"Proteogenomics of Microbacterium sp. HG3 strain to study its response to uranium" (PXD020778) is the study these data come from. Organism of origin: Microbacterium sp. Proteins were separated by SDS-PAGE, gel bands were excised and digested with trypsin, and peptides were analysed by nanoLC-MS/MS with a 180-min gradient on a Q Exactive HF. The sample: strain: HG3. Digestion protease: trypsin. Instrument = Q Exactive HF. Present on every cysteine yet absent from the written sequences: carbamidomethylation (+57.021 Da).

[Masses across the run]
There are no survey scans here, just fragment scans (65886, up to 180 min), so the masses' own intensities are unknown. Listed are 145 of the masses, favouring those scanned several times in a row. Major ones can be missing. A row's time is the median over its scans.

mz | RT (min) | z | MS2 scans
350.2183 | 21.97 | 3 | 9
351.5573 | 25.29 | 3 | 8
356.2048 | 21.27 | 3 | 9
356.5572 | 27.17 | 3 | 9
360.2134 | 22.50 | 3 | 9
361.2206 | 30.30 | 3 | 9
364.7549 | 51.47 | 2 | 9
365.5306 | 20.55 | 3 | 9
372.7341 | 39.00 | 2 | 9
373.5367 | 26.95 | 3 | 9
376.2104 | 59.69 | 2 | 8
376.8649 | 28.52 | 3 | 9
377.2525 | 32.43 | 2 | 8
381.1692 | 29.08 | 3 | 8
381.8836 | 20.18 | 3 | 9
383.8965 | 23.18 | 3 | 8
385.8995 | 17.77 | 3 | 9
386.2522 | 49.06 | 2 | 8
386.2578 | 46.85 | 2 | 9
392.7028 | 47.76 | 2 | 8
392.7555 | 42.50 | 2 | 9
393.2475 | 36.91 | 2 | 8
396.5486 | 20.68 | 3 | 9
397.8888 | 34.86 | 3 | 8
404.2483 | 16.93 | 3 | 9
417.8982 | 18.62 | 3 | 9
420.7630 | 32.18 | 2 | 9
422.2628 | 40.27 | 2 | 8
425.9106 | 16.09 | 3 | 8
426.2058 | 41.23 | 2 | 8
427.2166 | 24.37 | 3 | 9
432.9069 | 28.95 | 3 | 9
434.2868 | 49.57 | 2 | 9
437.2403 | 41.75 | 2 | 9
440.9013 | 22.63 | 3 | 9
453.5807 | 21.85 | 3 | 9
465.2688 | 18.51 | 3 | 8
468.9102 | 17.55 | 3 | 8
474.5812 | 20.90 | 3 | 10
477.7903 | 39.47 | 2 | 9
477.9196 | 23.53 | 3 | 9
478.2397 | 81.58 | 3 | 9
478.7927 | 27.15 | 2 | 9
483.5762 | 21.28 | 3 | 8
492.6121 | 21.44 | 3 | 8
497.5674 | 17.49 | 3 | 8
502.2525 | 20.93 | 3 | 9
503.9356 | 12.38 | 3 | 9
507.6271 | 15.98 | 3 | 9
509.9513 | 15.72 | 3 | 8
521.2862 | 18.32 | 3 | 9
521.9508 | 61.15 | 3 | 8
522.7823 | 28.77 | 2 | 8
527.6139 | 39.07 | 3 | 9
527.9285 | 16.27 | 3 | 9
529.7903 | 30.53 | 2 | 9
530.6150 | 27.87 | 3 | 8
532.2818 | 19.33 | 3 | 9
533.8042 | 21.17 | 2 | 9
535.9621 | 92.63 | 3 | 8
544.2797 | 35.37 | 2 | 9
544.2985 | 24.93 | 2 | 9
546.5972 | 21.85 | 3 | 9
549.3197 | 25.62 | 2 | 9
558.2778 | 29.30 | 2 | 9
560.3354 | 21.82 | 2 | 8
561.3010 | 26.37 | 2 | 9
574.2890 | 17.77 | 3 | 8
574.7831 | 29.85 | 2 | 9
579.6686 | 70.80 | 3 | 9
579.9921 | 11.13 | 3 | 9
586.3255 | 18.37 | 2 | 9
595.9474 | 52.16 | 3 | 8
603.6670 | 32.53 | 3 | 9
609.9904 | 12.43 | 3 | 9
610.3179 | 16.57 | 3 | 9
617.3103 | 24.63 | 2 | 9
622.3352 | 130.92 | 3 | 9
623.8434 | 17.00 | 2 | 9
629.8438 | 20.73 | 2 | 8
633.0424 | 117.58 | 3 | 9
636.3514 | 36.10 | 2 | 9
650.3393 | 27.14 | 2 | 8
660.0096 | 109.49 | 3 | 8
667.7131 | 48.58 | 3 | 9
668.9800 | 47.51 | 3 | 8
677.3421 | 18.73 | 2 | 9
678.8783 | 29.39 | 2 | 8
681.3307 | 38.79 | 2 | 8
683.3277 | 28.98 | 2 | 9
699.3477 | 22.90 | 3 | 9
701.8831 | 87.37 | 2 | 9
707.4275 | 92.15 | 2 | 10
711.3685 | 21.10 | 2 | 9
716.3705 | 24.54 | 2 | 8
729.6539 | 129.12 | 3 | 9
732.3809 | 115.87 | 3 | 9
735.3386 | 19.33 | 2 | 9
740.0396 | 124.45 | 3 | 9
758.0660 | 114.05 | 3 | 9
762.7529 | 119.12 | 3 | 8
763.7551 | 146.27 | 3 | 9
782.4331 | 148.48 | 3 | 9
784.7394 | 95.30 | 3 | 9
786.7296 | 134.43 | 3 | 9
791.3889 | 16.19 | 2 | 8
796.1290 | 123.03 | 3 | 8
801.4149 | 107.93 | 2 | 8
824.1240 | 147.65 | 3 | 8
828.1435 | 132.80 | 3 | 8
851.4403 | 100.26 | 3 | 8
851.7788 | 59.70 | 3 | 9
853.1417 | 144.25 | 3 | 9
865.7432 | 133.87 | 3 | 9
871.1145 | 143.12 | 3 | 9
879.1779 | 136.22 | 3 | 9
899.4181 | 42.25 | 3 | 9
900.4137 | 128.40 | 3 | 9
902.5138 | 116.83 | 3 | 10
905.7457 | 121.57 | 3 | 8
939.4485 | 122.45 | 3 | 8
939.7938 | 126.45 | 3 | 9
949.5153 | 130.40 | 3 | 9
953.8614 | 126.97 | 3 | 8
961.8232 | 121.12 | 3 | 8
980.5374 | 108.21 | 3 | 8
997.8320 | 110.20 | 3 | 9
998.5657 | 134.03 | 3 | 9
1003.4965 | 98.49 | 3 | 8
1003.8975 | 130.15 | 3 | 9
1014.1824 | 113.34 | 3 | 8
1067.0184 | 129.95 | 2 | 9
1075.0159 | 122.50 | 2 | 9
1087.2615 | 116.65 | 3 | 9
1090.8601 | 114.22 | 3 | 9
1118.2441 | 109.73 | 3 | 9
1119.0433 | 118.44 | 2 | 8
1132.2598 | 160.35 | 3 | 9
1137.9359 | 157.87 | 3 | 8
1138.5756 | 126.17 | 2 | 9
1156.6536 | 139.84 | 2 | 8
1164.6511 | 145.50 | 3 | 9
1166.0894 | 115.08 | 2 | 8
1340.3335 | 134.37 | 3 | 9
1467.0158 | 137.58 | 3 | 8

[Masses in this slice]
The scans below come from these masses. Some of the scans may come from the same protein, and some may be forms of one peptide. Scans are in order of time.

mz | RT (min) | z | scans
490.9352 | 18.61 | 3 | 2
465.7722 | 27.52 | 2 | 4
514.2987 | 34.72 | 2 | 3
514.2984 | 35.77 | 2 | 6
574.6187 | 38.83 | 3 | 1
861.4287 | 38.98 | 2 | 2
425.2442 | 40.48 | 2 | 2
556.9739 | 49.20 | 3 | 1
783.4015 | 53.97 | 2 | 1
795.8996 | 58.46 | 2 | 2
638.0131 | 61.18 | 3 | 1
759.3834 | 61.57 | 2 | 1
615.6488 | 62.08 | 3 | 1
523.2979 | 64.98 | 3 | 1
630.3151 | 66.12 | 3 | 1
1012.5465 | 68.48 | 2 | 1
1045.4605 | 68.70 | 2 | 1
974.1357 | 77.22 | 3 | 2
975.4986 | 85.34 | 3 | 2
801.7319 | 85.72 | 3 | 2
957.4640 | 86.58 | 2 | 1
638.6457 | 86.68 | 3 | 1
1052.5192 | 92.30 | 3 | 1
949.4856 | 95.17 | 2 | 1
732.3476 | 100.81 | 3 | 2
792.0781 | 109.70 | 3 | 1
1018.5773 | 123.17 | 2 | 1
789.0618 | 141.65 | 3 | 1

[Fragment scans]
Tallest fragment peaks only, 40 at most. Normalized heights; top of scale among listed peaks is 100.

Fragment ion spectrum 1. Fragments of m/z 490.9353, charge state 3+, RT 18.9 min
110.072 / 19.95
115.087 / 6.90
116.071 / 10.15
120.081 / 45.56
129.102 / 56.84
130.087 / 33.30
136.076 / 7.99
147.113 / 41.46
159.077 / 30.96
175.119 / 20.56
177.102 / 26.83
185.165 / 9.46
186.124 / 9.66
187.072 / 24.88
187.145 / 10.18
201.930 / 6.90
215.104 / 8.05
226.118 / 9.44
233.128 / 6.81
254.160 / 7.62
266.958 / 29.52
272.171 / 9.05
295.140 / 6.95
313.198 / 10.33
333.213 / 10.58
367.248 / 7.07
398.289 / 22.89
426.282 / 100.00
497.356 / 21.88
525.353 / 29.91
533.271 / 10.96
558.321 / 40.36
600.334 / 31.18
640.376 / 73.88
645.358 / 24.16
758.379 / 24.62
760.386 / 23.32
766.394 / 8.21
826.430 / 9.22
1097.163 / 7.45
Call: RGVLVDADSPQSVK (99%)
Fragment ions: 129.102 y1-H2O; 130.087 y1-NH3; 147.113 y1; 159.077 internal-DA-CO; 187.072 internal-DA; 215.104 internal-VD; 226.118 internal-PQ; 313.198 b3; 333.213 y3; 398.289 a4; 426.282 b4; 497.356 a5; 525.353 b5; 558.321 y5; 640.376 b6; 645.358 y6; 760.386 y7

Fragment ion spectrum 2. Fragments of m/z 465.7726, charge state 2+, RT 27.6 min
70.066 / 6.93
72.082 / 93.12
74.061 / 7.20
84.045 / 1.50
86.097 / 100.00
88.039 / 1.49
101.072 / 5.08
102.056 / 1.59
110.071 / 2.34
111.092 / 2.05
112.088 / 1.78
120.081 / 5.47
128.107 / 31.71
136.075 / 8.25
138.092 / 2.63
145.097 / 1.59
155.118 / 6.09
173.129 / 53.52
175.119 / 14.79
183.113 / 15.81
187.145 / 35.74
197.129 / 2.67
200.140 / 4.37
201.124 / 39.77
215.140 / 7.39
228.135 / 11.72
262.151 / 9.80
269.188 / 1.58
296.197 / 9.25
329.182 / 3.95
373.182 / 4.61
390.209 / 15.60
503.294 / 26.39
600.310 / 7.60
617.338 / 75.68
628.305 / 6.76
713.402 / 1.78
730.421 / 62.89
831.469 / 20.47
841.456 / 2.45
Call: VTINLQSR (99%)
From: Cytochrome c oxidase subunit II (coxB, A0ACD4B9L5, Microbacterium maritypicum)
Fragment ions: 72.082 imm. V; 74.061 imm. T; 84.045 imm. Q-NH3; 86.097 imm. L/I; 101.072 imm. Q; 112.088 imm. R-NH3; 173.129 a2; 175.119 y1; 183.113 b2-H2O; 187.145 internal-TI-CO; 197.129 internal-TI-H2O; 200.140 internal-IN-CO; 201.124 b2; 215.140 internal-TI; 228.135 internal-IN; 262.151 y2; 296.197 b3-H2O; 329.182 internal-TIN; 373.182 y3-NH3; 390.209 y3; 503.294 y4; 600.310 y5-NH3; 617.338 y5; 730.421 y6; 831.469 y7

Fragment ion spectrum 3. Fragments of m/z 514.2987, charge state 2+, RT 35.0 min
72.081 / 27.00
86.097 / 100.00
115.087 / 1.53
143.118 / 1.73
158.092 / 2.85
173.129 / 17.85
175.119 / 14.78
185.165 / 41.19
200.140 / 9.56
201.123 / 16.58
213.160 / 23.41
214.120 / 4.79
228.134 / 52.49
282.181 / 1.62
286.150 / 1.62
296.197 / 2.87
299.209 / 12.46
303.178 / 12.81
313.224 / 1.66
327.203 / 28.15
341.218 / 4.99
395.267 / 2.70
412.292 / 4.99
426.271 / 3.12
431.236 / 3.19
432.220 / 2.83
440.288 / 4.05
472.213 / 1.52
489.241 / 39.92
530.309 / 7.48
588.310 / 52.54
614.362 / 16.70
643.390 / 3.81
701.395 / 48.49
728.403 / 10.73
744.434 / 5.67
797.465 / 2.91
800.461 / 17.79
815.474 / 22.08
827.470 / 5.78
Call: GGIVIVGEGAR (99%)
Fragment ions: 72.081 imm. V; 86.097 imm. L/I; 158.092 y1-NH3; 175.119 y1; 185.165 internal-IV-CO; 200.140 a3; 213.160 internal-IV; 228.134 b3; 286.150 y3-NH3; 299.209 a4; 303.178 y3; 327.203 b4; 412.292 a5; 432.220 y4; 440.288 b5; 472.213 y5-NH3; 489.241 y5; 588.310 y6; 701.395 y7; 800.461 y8

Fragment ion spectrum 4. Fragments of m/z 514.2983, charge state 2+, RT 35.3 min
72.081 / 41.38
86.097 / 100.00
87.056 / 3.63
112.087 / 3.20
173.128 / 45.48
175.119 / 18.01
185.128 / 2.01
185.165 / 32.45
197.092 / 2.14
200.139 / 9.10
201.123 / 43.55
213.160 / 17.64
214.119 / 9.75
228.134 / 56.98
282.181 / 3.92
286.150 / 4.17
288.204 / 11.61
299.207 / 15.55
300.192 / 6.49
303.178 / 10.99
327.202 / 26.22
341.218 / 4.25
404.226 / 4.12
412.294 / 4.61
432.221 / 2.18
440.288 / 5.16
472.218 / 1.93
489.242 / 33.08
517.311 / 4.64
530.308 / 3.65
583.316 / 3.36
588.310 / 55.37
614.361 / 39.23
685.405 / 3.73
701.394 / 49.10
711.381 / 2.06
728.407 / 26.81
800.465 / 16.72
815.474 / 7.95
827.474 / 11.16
Same precursor as scan 3 and at about the same time. Shared peaks include scan 3's b5, y1, y3, y4, y5, y6, y7 and y8.
Call: GGIVIVGEGAR (99%)
Fragment ions: 72.081 imm. V; 86.097 imm. L/I; 87.056 a2; 112.087 imm. R-NH3; 175.119 y1; 185.165 internal-IV-CO; 200.139 a3; 213.160 internal-IV; 228.134 b3; 286.150 y3-NH3; 299.207 a4; 303.178 y3; 327.202 b4; 412.294 a5; 432.221 y4; 440.288 b5; 472.218 y5-NH3; 489.242 y5; 588.310 y6; 701.394 y7; 800.465 y8

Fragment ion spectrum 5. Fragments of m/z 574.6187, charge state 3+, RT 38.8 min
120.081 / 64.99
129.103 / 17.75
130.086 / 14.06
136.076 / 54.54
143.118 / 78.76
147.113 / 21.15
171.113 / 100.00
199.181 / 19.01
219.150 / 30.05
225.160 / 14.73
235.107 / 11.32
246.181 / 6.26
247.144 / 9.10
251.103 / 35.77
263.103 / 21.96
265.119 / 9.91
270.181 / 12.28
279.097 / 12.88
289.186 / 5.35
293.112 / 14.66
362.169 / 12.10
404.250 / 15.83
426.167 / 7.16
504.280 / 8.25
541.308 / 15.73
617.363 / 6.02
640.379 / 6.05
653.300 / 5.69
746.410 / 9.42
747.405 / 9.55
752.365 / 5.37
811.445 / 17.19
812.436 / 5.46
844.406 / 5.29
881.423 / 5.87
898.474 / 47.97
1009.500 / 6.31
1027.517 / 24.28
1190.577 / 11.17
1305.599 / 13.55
Call: VAVFDYESGNVHSAVK (90%)
Fragment ions: 120.081 imm. F; 129.103 y1-H2O; 130.086 y1-NH3; 136.076 imm. Y; 143.118 a2; 147.113 y1; 171.113 b2; 219.150 internal-VF-CO; 235.107 internal-FD-CO; 246.181 y2; 247.144 internal-VF; 251.103 internal-DY-CO; 263.103 internal-FD; 265.119 internal-YE-CO; 270.181 b3; 279.097 internal-DY; 293.112 internal-YE; 362.169 internal-VFD; 404.250 y4; 426.167 internal-FDY; 541.308 y5; 640.379 y6; 653.300 y12^2; 811.445 y8; 898.474 y9; 1009.500 y10-H2O; 1027.517 y10; 1190.577 y11; 1305.599 y12

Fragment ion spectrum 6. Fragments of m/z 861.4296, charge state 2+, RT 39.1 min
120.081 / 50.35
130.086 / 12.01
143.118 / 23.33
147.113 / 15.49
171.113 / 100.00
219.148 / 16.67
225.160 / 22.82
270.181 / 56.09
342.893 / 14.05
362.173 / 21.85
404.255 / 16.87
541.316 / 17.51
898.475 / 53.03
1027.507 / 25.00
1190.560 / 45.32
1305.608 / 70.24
Same neutral mass as scan 5, in a different charge state and at about the same time. Shared peaks include scan 5's b2, b3, y1, y4, y5, y9, y10 and y12.
Call: VAVFDYESGNVHSAVK (99%)
Fragment ions: 120.081 imm. F; 130.086 y1-NH3; 143.118 a2; 147.113 y1; 171.113 b2; 270.181 b3; 362.173 internal-VFD; 404.255 y4; 541.316 y5; 898.475 y9; 1027.507 y10; 1305.608 y12

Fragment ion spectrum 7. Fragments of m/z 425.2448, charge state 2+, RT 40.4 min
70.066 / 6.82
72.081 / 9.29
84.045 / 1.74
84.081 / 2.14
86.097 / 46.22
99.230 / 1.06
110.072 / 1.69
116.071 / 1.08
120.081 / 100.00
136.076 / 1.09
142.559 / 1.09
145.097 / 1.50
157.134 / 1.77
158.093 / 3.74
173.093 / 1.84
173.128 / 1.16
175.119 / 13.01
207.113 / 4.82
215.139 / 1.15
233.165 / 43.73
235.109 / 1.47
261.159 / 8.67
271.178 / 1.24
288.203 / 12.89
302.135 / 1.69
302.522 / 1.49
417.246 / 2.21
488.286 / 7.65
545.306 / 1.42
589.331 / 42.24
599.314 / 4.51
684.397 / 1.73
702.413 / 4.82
Call: FLTAELR (99%)
From: Sugar kinase (kdgK_2, A0A4Y4B5S3, Microbacterium maritypicum)
Fragment ions: 84.045 imm. E-H2O; 86.097 imm. L/I; 120.081 imm. F; 145.097 internal-TA-CO; 158.093 y1-NH3; 173.093 internal-TA; 175.119 y1; 215.139 internal-LT; 233.165 a2; 261.159 b2; 271.178 y2-NH3; 288.203 y2; 302.135 internal-TAE; 417.246 y3; 488.286 y4; 589.331 y5; 702.413 y6

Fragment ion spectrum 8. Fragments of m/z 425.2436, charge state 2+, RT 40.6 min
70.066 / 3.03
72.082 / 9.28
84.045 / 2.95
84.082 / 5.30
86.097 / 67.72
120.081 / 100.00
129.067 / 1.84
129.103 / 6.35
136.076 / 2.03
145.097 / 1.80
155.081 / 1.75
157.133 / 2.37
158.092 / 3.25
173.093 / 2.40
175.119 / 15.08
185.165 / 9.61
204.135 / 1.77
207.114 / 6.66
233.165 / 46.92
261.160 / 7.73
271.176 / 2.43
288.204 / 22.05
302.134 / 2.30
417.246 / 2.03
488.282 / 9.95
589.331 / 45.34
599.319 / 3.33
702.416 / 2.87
The same precursor as scan 7 and at about the same time. Shared peaks include that scan's b2, y1, y2, y3, y4, y5 and y6.
Call: FLTAELR (99%)
From: Sugar kinase (kdgK_2, A0A4Y4B5S3, Microbacterium maritypicum)
Fragment ions: 84.045 imm. E-H2O; 86.097 imm. L/I; 120.081 imm. F; 145.097 internal-TA-CO; 155.081 internal-TA-H2O; 158.092 y1-NH3; 173.093 internal-TA; 175.119 y1; 233.165 a2; 261.160 b2; 271.176 y2-NH3; 288.204 y2; 302.134 internal-TAE; 417.246 y3; 488.282 y4; 589.331 y5; 702.416 y6

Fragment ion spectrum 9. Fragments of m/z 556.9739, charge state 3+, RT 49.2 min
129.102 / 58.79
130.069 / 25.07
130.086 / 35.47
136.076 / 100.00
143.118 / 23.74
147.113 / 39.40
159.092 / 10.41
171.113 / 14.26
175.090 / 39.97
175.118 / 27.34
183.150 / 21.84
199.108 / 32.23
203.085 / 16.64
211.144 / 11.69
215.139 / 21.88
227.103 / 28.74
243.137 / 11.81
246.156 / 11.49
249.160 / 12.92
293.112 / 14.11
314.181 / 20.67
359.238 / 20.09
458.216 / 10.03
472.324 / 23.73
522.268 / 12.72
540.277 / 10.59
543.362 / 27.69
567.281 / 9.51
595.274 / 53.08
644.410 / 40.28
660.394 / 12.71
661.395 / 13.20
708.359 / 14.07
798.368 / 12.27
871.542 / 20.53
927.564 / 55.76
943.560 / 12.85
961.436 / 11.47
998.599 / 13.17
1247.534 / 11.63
Call: MAPEGGKAPSVTALLAR (99%)
Fragment ions: 175.090 a2; 175.118 y1; 203.085 b2; 246.156 y2; 314.181 internal-GGKA; 359.238 y3; 472.324 y4; 540.277 internal-PEGGKA; 543.362 y5; 644.410 y6; 927.564 y9; 998.599 y10
Likely also present: WRDHLYEMDYLK [z=3] - 147.113 y1; 458.216 b3; 595.274 b4; 708.359 b5; 798.368 y6; 961.436 y7

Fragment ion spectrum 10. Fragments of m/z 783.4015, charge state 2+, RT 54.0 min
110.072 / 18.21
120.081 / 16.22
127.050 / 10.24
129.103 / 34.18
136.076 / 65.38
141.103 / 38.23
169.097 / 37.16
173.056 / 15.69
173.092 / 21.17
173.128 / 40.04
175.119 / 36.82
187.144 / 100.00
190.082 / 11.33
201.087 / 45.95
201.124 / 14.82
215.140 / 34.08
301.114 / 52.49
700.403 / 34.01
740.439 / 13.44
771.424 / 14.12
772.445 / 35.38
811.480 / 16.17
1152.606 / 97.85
Call: DGQLPEDAPVAQIGR (90%)
Fragment ions: 173.056 b2; 175.119 y1; 301.114 b3; 740.439 y7; 811.480 y8; 1152.606 y11

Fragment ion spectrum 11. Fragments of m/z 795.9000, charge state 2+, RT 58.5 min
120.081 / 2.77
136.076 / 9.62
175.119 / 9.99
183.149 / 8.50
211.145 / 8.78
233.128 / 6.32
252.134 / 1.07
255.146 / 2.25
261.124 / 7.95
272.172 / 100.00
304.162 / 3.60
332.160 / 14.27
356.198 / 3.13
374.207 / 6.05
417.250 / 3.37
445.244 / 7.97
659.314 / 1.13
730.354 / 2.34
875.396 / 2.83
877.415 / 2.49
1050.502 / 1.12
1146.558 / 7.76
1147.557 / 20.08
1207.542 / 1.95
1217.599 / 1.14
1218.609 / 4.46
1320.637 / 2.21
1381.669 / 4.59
Call: LPYAPTAFASAGGDPR (99%)
Fragment ions: 120.081 imm. F; 136.076 imm. Y; 175.119 y1; 183.149 a2; 211.145 b2; 233.128 internal-PY-CO; 255.146 y2-NH3; 261.124 internal-PY; 272.172 y2; 332.160 internal-PYA; 356.198 b3-H2O; 374.207 b3; 417.250 a4; 445.244 b4; 659.314 y7; 730.354 y8; 877.415 y9; 1146.558 y12; 1217.599 y13

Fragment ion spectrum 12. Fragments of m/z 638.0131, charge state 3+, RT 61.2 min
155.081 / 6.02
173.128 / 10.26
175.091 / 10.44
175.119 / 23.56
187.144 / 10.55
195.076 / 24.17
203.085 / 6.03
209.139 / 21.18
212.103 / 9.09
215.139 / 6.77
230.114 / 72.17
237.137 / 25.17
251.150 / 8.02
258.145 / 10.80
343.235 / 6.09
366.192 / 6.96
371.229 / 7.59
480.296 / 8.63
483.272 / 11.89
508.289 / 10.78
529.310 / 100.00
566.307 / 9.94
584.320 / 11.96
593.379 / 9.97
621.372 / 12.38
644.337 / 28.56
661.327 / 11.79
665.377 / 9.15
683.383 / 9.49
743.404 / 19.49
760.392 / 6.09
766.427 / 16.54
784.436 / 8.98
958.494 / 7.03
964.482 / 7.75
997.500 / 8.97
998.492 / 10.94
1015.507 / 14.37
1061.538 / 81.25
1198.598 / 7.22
Call: HVFVTVTLGNTVDPASVR (99%)
Fragment ions: 175.119 y1; 187.144 internal-TL-CO; 209.139 a2; 215.139 internal-TL; 237.137 b2; 258.145 internal-ASV; 366.192 b3-H2O; 371.229 internal-VTLG; 483.272 b4; 529.310 y5; 566.307 b5-H2O; 584.320 b5; 644.337 y6; 665.377 b6-H2O; 683.383 b6; 743.404 y7; 766.427 b7-H2O; 784.436 b7; 958.494 y9; 997.500 y10-H2O; 998.492 y10-NH3

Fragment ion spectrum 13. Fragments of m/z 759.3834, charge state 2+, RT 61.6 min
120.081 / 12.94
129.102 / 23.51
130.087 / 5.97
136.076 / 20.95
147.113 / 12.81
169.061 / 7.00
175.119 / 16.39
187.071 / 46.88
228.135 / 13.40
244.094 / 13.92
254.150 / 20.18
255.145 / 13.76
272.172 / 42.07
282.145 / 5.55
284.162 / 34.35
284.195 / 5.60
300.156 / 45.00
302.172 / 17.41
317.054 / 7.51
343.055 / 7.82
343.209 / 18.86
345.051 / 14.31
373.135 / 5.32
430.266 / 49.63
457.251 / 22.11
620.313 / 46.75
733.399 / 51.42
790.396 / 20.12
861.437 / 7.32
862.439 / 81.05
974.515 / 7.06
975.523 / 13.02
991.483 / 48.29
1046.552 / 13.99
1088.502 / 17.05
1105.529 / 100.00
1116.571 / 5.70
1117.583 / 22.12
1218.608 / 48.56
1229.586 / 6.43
Call: EGILNEELYNAPR (99%)
Fragment ions: 136.076 imm. Y; 169.061 b2-H2O; 175.119 y1; 187.071 b2; 228.135 internal-LN; 244.094 internal-NE; 255.145 y2-NH3; 272.172 y2; 282.145 b3-H2O; 284.195 internal-GIL; 300.156 b3; 343.209 y3; 373.135 internal-NEE; 457.251 y4; 620.313 y5; 733.399 y6; 862.439 y7; 991.483 y8; 1088.502 y9-NH3; 1105.529 y9; 1218.608 y10
Likely also present: STLVAALAGSTDPSVK [z=2] - 147.113 y1; 302.172 b3; 430.266 y4; 790.396 y8; 974.515 y10

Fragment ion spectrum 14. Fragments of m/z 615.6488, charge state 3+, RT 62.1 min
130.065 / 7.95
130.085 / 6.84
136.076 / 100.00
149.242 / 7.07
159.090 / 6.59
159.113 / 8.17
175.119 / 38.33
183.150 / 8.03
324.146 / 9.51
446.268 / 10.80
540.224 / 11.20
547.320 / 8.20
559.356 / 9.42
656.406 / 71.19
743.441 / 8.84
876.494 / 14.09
Call: HWSEQTSIGYPLASLR (90%)
Fragment ions: 136.076 imm. Y; 159.090 imm. W; 175.119 y1; 324.146 b2; 446.268 y4; 540.224 b4; 559.356 y5; 656.406 y6; 876.494 y8

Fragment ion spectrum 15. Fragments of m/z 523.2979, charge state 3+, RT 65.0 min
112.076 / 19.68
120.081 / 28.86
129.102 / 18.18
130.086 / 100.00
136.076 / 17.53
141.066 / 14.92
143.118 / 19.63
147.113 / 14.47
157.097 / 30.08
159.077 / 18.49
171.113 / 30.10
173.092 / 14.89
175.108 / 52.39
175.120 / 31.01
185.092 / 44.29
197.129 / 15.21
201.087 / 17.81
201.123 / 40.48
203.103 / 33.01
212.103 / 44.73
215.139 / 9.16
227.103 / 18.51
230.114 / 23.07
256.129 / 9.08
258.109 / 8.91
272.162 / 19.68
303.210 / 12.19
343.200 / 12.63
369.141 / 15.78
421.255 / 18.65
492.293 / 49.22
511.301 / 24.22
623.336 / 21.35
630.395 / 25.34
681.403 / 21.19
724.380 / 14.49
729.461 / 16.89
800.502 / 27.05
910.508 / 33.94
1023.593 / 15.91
Call: TTASALLTQAVHNLK (90%)
Fragment ions: 129.102 y1-H2O; 130.086 y1-NH3; 147.113 y1; 175.108 a2; 185.092 b2-H2O; 203.103 b2; 212.103 internal-ASA-H2O; 230.114 internal-ASA; 256.129 b3-H2O; 272.162 internal-SAL; 343.200 internal-LTQ; 511.301 y4; 681.403 y6; 910.508 y8; 1023.593 y9
Likely also present: GSGTQEIATTMAFVR [z=3] - 175.120 y1; 421.255 y3; 492.293 y4; 623.336 y5; 724.380 y6

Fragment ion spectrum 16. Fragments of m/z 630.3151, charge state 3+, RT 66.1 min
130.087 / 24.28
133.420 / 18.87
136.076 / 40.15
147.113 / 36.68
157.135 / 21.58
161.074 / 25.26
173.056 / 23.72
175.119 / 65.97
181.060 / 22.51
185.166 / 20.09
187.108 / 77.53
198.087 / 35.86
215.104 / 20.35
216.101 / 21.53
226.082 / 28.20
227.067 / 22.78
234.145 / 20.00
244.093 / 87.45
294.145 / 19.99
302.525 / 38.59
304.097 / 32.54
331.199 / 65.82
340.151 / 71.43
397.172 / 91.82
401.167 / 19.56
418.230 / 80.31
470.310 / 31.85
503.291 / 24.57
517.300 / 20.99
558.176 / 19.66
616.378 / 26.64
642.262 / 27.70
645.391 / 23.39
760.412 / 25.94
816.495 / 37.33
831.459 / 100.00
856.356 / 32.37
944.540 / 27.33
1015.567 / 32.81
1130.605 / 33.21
Call: QDLGMDVDALADKVSPSK (99%)
Fragment ions: 130.087 y1-NH3; 147.113 y1; 187.108 internal-VS; 215.104 internal-DV; 216.101 a2; 226.082 b2-H2O; 227.067 b2-NH3; 234.145 y2; 244.093 b2; 304.097 internal-GMD; 331.199 y3; 340.151 b3-NH3; 397.172 b4-NH3; 401.167 internal-DVDA; 418.230 y4; 517.300 y5; 642.262 b6-H2O; 645.391 y6; 760.412 y7; 831.459 y8; 856.356 b8-H2O; 944.540 y9; 1015.567 y10; 1130.605 y11

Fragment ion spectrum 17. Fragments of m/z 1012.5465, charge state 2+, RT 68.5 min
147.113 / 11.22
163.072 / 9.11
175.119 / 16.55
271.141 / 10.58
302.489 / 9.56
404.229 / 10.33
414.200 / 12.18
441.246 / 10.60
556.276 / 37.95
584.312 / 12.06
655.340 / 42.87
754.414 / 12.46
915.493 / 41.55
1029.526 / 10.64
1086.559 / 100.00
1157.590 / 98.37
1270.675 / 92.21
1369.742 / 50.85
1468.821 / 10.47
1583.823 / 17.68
Call: AAVGAADVVIAGNPTLAEAASR (90%)
Fragment ions: 175.119 y1; 404.229 y4; 441.246 b6; 556.276 b7; 655.340 b8; 754.414 b9; 915.493 y9; 1029.526 y10; 1086.559 y11; 1157.590 y12; 1270.675 y13; 1369.742 y14; 1468.821 y15; 1583.823 y16

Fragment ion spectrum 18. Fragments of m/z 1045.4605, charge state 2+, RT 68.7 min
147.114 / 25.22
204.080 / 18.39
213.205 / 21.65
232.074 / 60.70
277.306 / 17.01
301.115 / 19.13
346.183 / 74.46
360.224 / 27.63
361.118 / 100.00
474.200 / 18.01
Call: CAELCGEYHSMMLFNVK via the M+1 peak (85%)
From: Cytochrome c oxidase subunit II (coxB, A0ACD4B9L5, Microbacterium maritypicum)
Fragment ions: 147.114 y1; 204.080 a2; 232.074 b2; 360.224 y3; 361.118 b3; 474.200 b4

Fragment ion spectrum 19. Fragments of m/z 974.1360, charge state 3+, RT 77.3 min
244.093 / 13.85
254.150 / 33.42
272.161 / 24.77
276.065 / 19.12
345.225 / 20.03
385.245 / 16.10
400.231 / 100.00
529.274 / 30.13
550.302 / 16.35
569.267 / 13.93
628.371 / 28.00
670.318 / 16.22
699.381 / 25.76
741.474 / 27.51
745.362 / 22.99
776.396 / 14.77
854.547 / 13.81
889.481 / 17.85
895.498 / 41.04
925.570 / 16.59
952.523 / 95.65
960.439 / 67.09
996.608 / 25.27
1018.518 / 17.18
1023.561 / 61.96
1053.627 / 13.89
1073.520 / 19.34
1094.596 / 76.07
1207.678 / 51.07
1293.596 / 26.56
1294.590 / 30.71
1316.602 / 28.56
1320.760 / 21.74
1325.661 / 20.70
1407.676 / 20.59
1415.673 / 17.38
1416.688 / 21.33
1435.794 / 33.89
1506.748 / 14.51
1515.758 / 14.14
Call: ILHADPELECDIVVDQLSQTDEPQR (99%)
Fragment ions: 400.231 y3; 529.274 y4; 550.302 b5; 745.362 y6; 776.396 b7; 889.481 b8; 960.439 y8; 1018.518 b9; 1073.520 y9; 1293.596 b11; 1294.590 b11 isotope; 1316.602 y11; 1415.673 y12; 1416.688 y12 isotope

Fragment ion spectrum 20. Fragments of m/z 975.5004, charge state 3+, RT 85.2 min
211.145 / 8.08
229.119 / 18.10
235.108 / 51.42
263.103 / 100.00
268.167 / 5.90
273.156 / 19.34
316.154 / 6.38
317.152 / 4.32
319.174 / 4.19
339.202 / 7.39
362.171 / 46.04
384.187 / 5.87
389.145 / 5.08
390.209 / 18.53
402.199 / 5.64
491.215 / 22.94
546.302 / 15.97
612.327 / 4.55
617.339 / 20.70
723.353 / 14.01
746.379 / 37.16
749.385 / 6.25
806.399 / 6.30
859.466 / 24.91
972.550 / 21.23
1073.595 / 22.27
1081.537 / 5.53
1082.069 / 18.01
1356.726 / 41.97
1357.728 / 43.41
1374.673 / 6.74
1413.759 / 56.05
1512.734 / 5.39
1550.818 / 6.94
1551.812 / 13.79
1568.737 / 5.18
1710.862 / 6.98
Call: DFVESGKPVAAICHGPWTLIEAGVASGR (99%)
Fragment ions: 229.119 internal-VE; 235.108 a2; 263.103 b2; 268.167 internal-PVA; 273.156 internal-SGK; 319.174 y3; 339.202 internal-PVAA; 362.171 b3; 390.209 y4; 402.199 internal-ESGK; 491.215 b4; 546.302 y6; 617.339 y7; 746.379 y8; 859.466 y9; 972.550 y10; 1073.595 y11; 1081.537 b20-NH3^2; 1356.726 y13; 1357.728 y13 isotope; 1374.673 b13; 1413.759 y14; 1550.818 y15; 1568.737 b15; 1710.862 y16

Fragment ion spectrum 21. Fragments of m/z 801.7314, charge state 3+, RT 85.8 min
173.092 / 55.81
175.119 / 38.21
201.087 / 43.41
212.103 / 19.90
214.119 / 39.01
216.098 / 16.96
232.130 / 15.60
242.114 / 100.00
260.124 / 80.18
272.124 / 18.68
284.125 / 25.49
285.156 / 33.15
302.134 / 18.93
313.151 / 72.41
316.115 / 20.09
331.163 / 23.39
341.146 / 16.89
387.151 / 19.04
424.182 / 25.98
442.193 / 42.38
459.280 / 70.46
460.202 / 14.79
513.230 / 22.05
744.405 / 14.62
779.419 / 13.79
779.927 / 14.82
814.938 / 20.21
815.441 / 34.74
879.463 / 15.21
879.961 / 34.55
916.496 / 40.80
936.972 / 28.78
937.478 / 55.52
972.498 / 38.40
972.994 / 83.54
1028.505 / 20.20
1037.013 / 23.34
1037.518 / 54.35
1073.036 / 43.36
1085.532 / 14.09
Call: TGTAEADEAAVTALADLTGADQRR (90%)
Fragment ions: 173.092 internal-TA; 175.119 y1; 201.087 internal-AE; 232.130 a3; 242.114 b3-H2O; 260.124 b3; 272.124 internal-AEA; 284.125 internal-TAE-H2O; 302.134 internal-TAE; 313.151 b4-H2O; 316.115 internal-EAD; 331.163 b4; 387.151 internal-AEAD; 442.193 b5-H2O; 459.280 y3; 460.202 b5; 513.230 b6-H2O; 779.419 y15^2; 779.927 y15^2 isotope; 814.938 y16^2; 815.441 y16^2 isotope; 879.463 y17^2; 916.496 y8; 936.972 y18^2; 937.478 y18^2 isotope; 972.498 y19^2; 972.994 y19^2 isotope; 1028.505 y20-NH3^2; 1037.013 y20^2; 1037.518 y20^2 isotope; 1085.532 y10-NH3

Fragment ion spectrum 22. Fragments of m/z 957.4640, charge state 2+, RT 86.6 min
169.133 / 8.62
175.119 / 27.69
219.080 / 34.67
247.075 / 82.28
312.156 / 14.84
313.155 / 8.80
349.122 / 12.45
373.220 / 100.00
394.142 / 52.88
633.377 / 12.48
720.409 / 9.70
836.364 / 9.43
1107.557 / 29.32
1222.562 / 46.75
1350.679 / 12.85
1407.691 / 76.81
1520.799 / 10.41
Call: DMFIGKDNSWSFIPTR (99%)
From: Cytochrome c oxidase subunit II (coxB, A0ACD4B9L5, Microbacterium maritypicum)
Fragment ions: 175.119 y1; 219.080 a2; 247.075 b2; 373.220 y3; 394.142 b3; 633.377 y5; 720.409 y6; 1107.557 y9; 1350.679 y11; 1407.691 y12; 1520.799 y13

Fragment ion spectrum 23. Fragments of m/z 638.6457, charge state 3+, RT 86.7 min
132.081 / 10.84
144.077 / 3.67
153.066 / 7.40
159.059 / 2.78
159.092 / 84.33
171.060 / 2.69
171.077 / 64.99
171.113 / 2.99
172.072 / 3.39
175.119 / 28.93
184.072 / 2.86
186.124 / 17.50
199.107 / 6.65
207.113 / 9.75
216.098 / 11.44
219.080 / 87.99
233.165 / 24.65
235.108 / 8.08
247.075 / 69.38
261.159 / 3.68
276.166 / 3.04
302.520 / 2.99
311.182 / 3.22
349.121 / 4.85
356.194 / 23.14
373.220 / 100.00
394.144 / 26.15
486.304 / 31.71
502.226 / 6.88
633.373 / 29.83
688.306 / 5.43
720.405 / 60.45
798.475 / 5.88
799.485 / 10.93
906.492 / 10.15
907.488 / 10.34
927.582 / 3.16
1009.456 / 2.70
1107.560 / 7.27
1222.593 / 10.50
The same neutral mass as scan 22, in a different charge state and at about the same time. Shared peaks include that scan's b2, b3, y1, y3, y5, y6 and y9.
Call: DMFIGKDNSWSFIPTR (99%)
From: Cytochrome c oxidase subunit II (coxB, A0ACD4B9L5, Microbacterium maritypicum)
Fragment ions: 159.092 imm. W; 171.113 internal-IG; 175.119 y1; 186.124 internal-GK; 199.107 internal-PT; 207.113 internal-SF-CO; 219.080 a2; 233.165 internal-FI-CO; 235.108 internal-SF; 247.075 b2; 261.159 internal-FI; 276.166 y2; 356.194 y3-NH3; 373.220 y3; 394.144 b3; 486.304 y4; 633.373 y5; 720.405 y6; 906.492 y7; 907.488 y7 isotope; 1107.560 y9; 1222.593 y10

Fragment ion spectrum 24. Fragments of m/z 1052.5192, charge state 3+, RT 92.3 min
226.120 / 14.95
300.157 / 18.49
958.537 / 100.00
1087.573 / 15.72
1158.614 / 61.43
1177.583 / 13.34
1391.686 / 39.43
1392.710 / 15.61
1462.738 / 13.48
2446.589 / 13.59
Call: DALMEEPQPATPMQATATIAEPVAGSIATSR via the M+1 peak (55%)
Fragment ions: 226.120 internal-PQ; 300.157 b3; 958.537 y10; 1087.573 y11; 1158.614 y12

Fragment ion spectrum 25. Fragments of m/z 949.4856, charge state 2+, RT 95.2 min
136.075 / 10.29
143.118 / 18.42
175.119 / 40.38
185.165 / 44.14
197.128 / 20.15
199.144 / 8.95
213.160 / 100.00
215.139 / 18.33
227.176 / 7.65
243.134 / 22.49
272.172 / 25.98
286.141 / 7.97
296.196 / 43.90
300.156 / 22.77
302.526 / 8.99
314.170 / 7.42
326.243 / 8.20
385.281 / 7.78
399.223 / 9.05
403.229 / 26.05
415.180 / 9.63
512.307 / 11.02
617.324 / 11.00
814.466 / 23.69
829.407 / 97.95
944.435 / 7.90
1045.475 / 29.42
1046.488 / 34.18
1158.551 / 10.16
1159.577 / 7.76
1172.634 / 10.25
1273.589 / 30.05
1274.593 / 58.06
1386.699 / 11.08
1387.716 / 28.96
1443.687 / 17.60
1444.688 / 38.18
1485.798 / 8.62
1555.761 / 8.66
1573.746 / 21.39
Call: VLIEGIDITDPDVDIDR (90%)
From: Amino acid ABC transporter ATP-binding protein (NMQ05_03680, A0ACD4B802, Microbacterium maritypicum)
Fragment ions: 175.119 y1; 185.165 a2; 197.128 internal-IT-H2O; 213.160 b2; 215.139 internal-IT; 227.176 internal-LI; 243.134 internal-IE; 286.141 internal-GID; 300.156 internal-IEG; 326.243 b3; 399.223 internal-GIDI; 403.229 y3; 415.180 internal-EGID; 512.307 b5; 617.324 y5; 829.407 y7; 944.435 y8; 1045.475 y9; 1046.488 y9 isotope; 1158.551 y10; 1273.589 y11; 1386.699 y12; 1443.687 y13

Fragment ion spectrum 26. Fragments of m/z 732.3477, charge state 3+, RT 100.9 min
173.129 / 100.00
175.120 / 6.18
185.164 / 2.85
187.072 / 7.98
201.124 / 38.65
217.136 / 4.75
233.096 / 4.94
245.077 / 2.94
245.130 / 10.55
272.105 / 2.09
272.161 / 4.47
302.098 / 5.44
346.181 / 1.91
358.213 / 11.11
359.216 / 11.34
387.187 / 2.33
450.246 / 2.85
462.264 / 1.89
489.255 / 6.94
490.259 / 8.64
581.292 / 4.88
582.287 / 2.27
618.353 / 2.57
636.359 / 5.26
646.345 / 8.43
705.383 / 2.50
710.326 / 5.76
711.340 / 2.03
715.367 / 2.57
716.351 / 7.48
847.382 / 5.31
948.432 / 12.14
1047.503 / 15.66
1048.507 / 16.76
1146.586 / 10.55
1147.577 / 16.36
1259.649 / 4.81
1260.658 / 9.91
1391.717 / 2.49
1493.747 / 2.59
Call: SLADEGMTMLVVTHEMGFAR (99%)
From: Amino acid ABC transporter ATP-binding protein (NMQ05_03680, A0ACD4B802, Microbacterium maritypicum)
Fragment ions: 173.129 a2; 175.120 y1; 187.072 internal-AD; 201.124 b2; 217.136 internal-ML-CO; 233.096 internal-MT; 245.077 internal-DE; 245.130 internal-ML; 272.161 b3; 302.098 internal-DEG; 346.181 internal-TML; 387.187 b4; 450.246 y4; 581.292 y5; 710.326 y6; 847.382 y7; 948.432 y8; 1047.503 y9; 1048.507 y9 isotope; 1146.586 y10; 1259.649 y11

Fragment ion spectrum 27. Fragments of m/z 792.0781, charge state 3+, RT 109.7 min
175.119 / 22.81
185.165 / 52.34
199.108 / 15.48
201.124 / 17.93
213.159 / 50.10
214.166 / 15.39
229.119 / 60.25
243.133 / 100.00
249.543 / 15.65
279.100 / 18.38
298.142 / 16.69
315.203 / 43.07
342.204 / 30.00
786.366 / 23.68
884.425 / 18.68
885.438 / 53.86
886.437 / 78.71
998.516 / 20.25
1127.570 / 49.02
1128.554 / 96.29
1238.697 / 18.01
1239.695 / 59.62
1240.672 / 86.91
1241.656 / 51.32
Call: none found

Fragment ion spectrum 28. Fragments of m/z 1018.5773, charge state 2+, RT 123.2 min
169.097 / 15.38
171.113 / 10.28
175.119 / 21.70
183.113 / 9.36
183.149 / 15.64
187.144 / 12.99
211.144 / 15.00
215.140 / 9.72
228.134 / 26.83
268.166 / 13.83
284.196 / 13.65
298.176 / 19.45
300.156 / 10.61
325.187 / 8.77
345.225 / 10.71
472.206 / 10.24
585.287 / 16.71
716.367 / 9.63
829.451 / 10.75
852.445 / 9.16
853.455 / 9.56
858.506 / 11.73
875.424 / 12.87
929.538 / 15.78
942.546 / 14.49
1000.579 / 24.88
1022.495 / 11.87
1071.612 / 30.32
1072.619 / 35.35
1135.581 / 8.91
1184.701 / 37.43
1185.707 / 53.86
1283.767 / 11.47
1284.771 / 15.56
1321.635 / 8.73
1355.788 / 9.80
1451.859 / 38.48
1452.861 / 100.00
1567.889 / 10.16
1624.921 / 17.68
Call: LGIEGDPAVLAAASEALIGIR (99%)
Fragment ions: 171.113 b2; 175.119 y1; 268.166 internal-PAV; 284.196 b3; 300.156 internal-GIE; 345.225 y3; 585.287 b6; 852.445 b9; 853.455 b9 isotope; 858.506 y8; 929.538 y9; 1000.579 y10; 1071.612 y11; 1072.619 y11 isotope; 1184.701 y12; 1185.707 y12 isotope; 1283.767 y13; 1284.771 y13 isotope; 1451.859 y15
Likely also present: INPLSPAEM[+15.9949]VIDHSVIADLFGSENALER [z=3] - 228.134 b2; 325.187 b3; 875.424 y8; 1022.495 y9; 1135.581 y10; 1321.635 y12

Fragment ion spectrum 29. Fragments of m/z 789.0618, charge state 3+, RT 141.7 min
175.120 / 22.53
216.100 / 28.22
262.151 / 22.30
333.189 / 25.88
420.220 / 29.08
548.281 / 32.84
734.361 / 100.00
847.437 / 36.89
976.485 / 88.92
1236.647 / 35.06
Call: SQSEEVLQEVFLEIWQSASR (99%)
Fragment ions: 175.120 y1; 216.100 b2; 262.151 y2; 333.189 y3; 420.220 y4; 548.281 y5; 734.361 y6; 847.437 y7; 976.485 y8; 1236.647 y10

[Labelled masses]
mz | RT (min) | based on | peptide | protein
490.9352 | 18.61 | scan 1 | RGVLVDADSPQSVK | -
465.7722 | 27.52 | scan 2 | VTINLQSR | coxB
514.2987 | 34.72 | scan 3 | GGIVIVGEGAR | -
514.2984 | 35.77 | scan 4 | GGIVIVGEGAR | -
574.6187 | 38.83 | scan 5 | VAVFDYESGNVHSAVK | -
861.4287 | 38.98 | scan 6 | VAVFDYESGNVHSAVK | -
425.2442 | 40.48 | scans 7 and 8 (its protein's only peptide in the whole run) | FLTAELR | Sugar kinase (A0A4Y4B5S3) (rests on one peptide)
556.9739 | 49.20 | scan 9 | MAPEGGKAPSVTALLAR | -
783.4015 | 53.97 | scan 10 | DGQLPEDAPVAQIGR | -
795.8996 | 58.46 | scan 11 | LPYAPTAFASAGGDPR | -
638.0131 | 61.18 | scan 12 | HVFVTVTLGNTVDPASVR | -
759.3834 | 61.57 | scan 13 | EGILNEELYNAPR | -
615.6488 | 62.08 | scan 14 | HWSEQTSIGYPLASLR | -
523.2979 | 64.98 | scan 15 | TTASALLTQAVHNLK | -
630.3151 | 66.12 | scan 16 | QDLGMDVDALADKVSPSK | -
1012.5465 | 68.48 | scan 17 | AAVGAADVVIAGNPTLAEAASR | -
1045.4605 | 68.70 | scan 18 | CAELCGEYHSMMLFNVK via the M+1 peak | coxB
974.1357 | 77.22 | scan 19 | ILHADPELECDIVVDQLSQTDEPQR | -
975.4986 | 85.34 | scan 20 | DFVESGKPVAAICHGPWTLIEAGVASGR | -
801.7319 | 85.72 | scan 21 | TGTAEADEAAVTALADLTGADQRR | -
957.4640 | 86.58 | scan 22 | DMFIGKDNSWSFIPTR | coxB
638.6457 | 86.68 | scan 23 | DMFIGKDNSWSFIPTR | coxB
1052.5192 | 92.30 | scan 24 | DALMEEPQPATPMQATATIAEPVAGSIATSR via the M+1 peak (uncertain) | -
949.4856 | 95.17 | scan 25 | VLIEGIDITDPDVDIDR | Amino acid ABC transporter ATP-binding protein (A0ACD4B802)
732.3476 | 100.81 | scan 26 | SLADEGMTMLVVTHEMGFAR | Amino acid ABC transporter ATP-binding protein (A0ACD4B802)
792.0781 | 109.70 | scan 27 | no label | -
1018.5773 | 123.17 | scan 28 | LGIEGDPAVLAAASEALIGIR | -
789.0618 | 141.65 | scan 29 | SQSEEVLQEVFLEIWQSASR | -

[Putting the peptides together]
- Scans 2, 18, 22 and 23: 3 peptides of Cytochrome c oxidase subunit II (coxB, A0ACD4B9L5, Microbacterium maritypicum). These scans cover residues 191-198, 214-229 and 237-253 of its 300 residues.
- Scans 25 and 26: 2 peptides of Amino acid ABC transporter ATP-binding protein (NMQ05_03680, A0ACD4B802, Microbacterium maritypicum). These scans cover residues 69-85 and 192-211 of its 251 residues.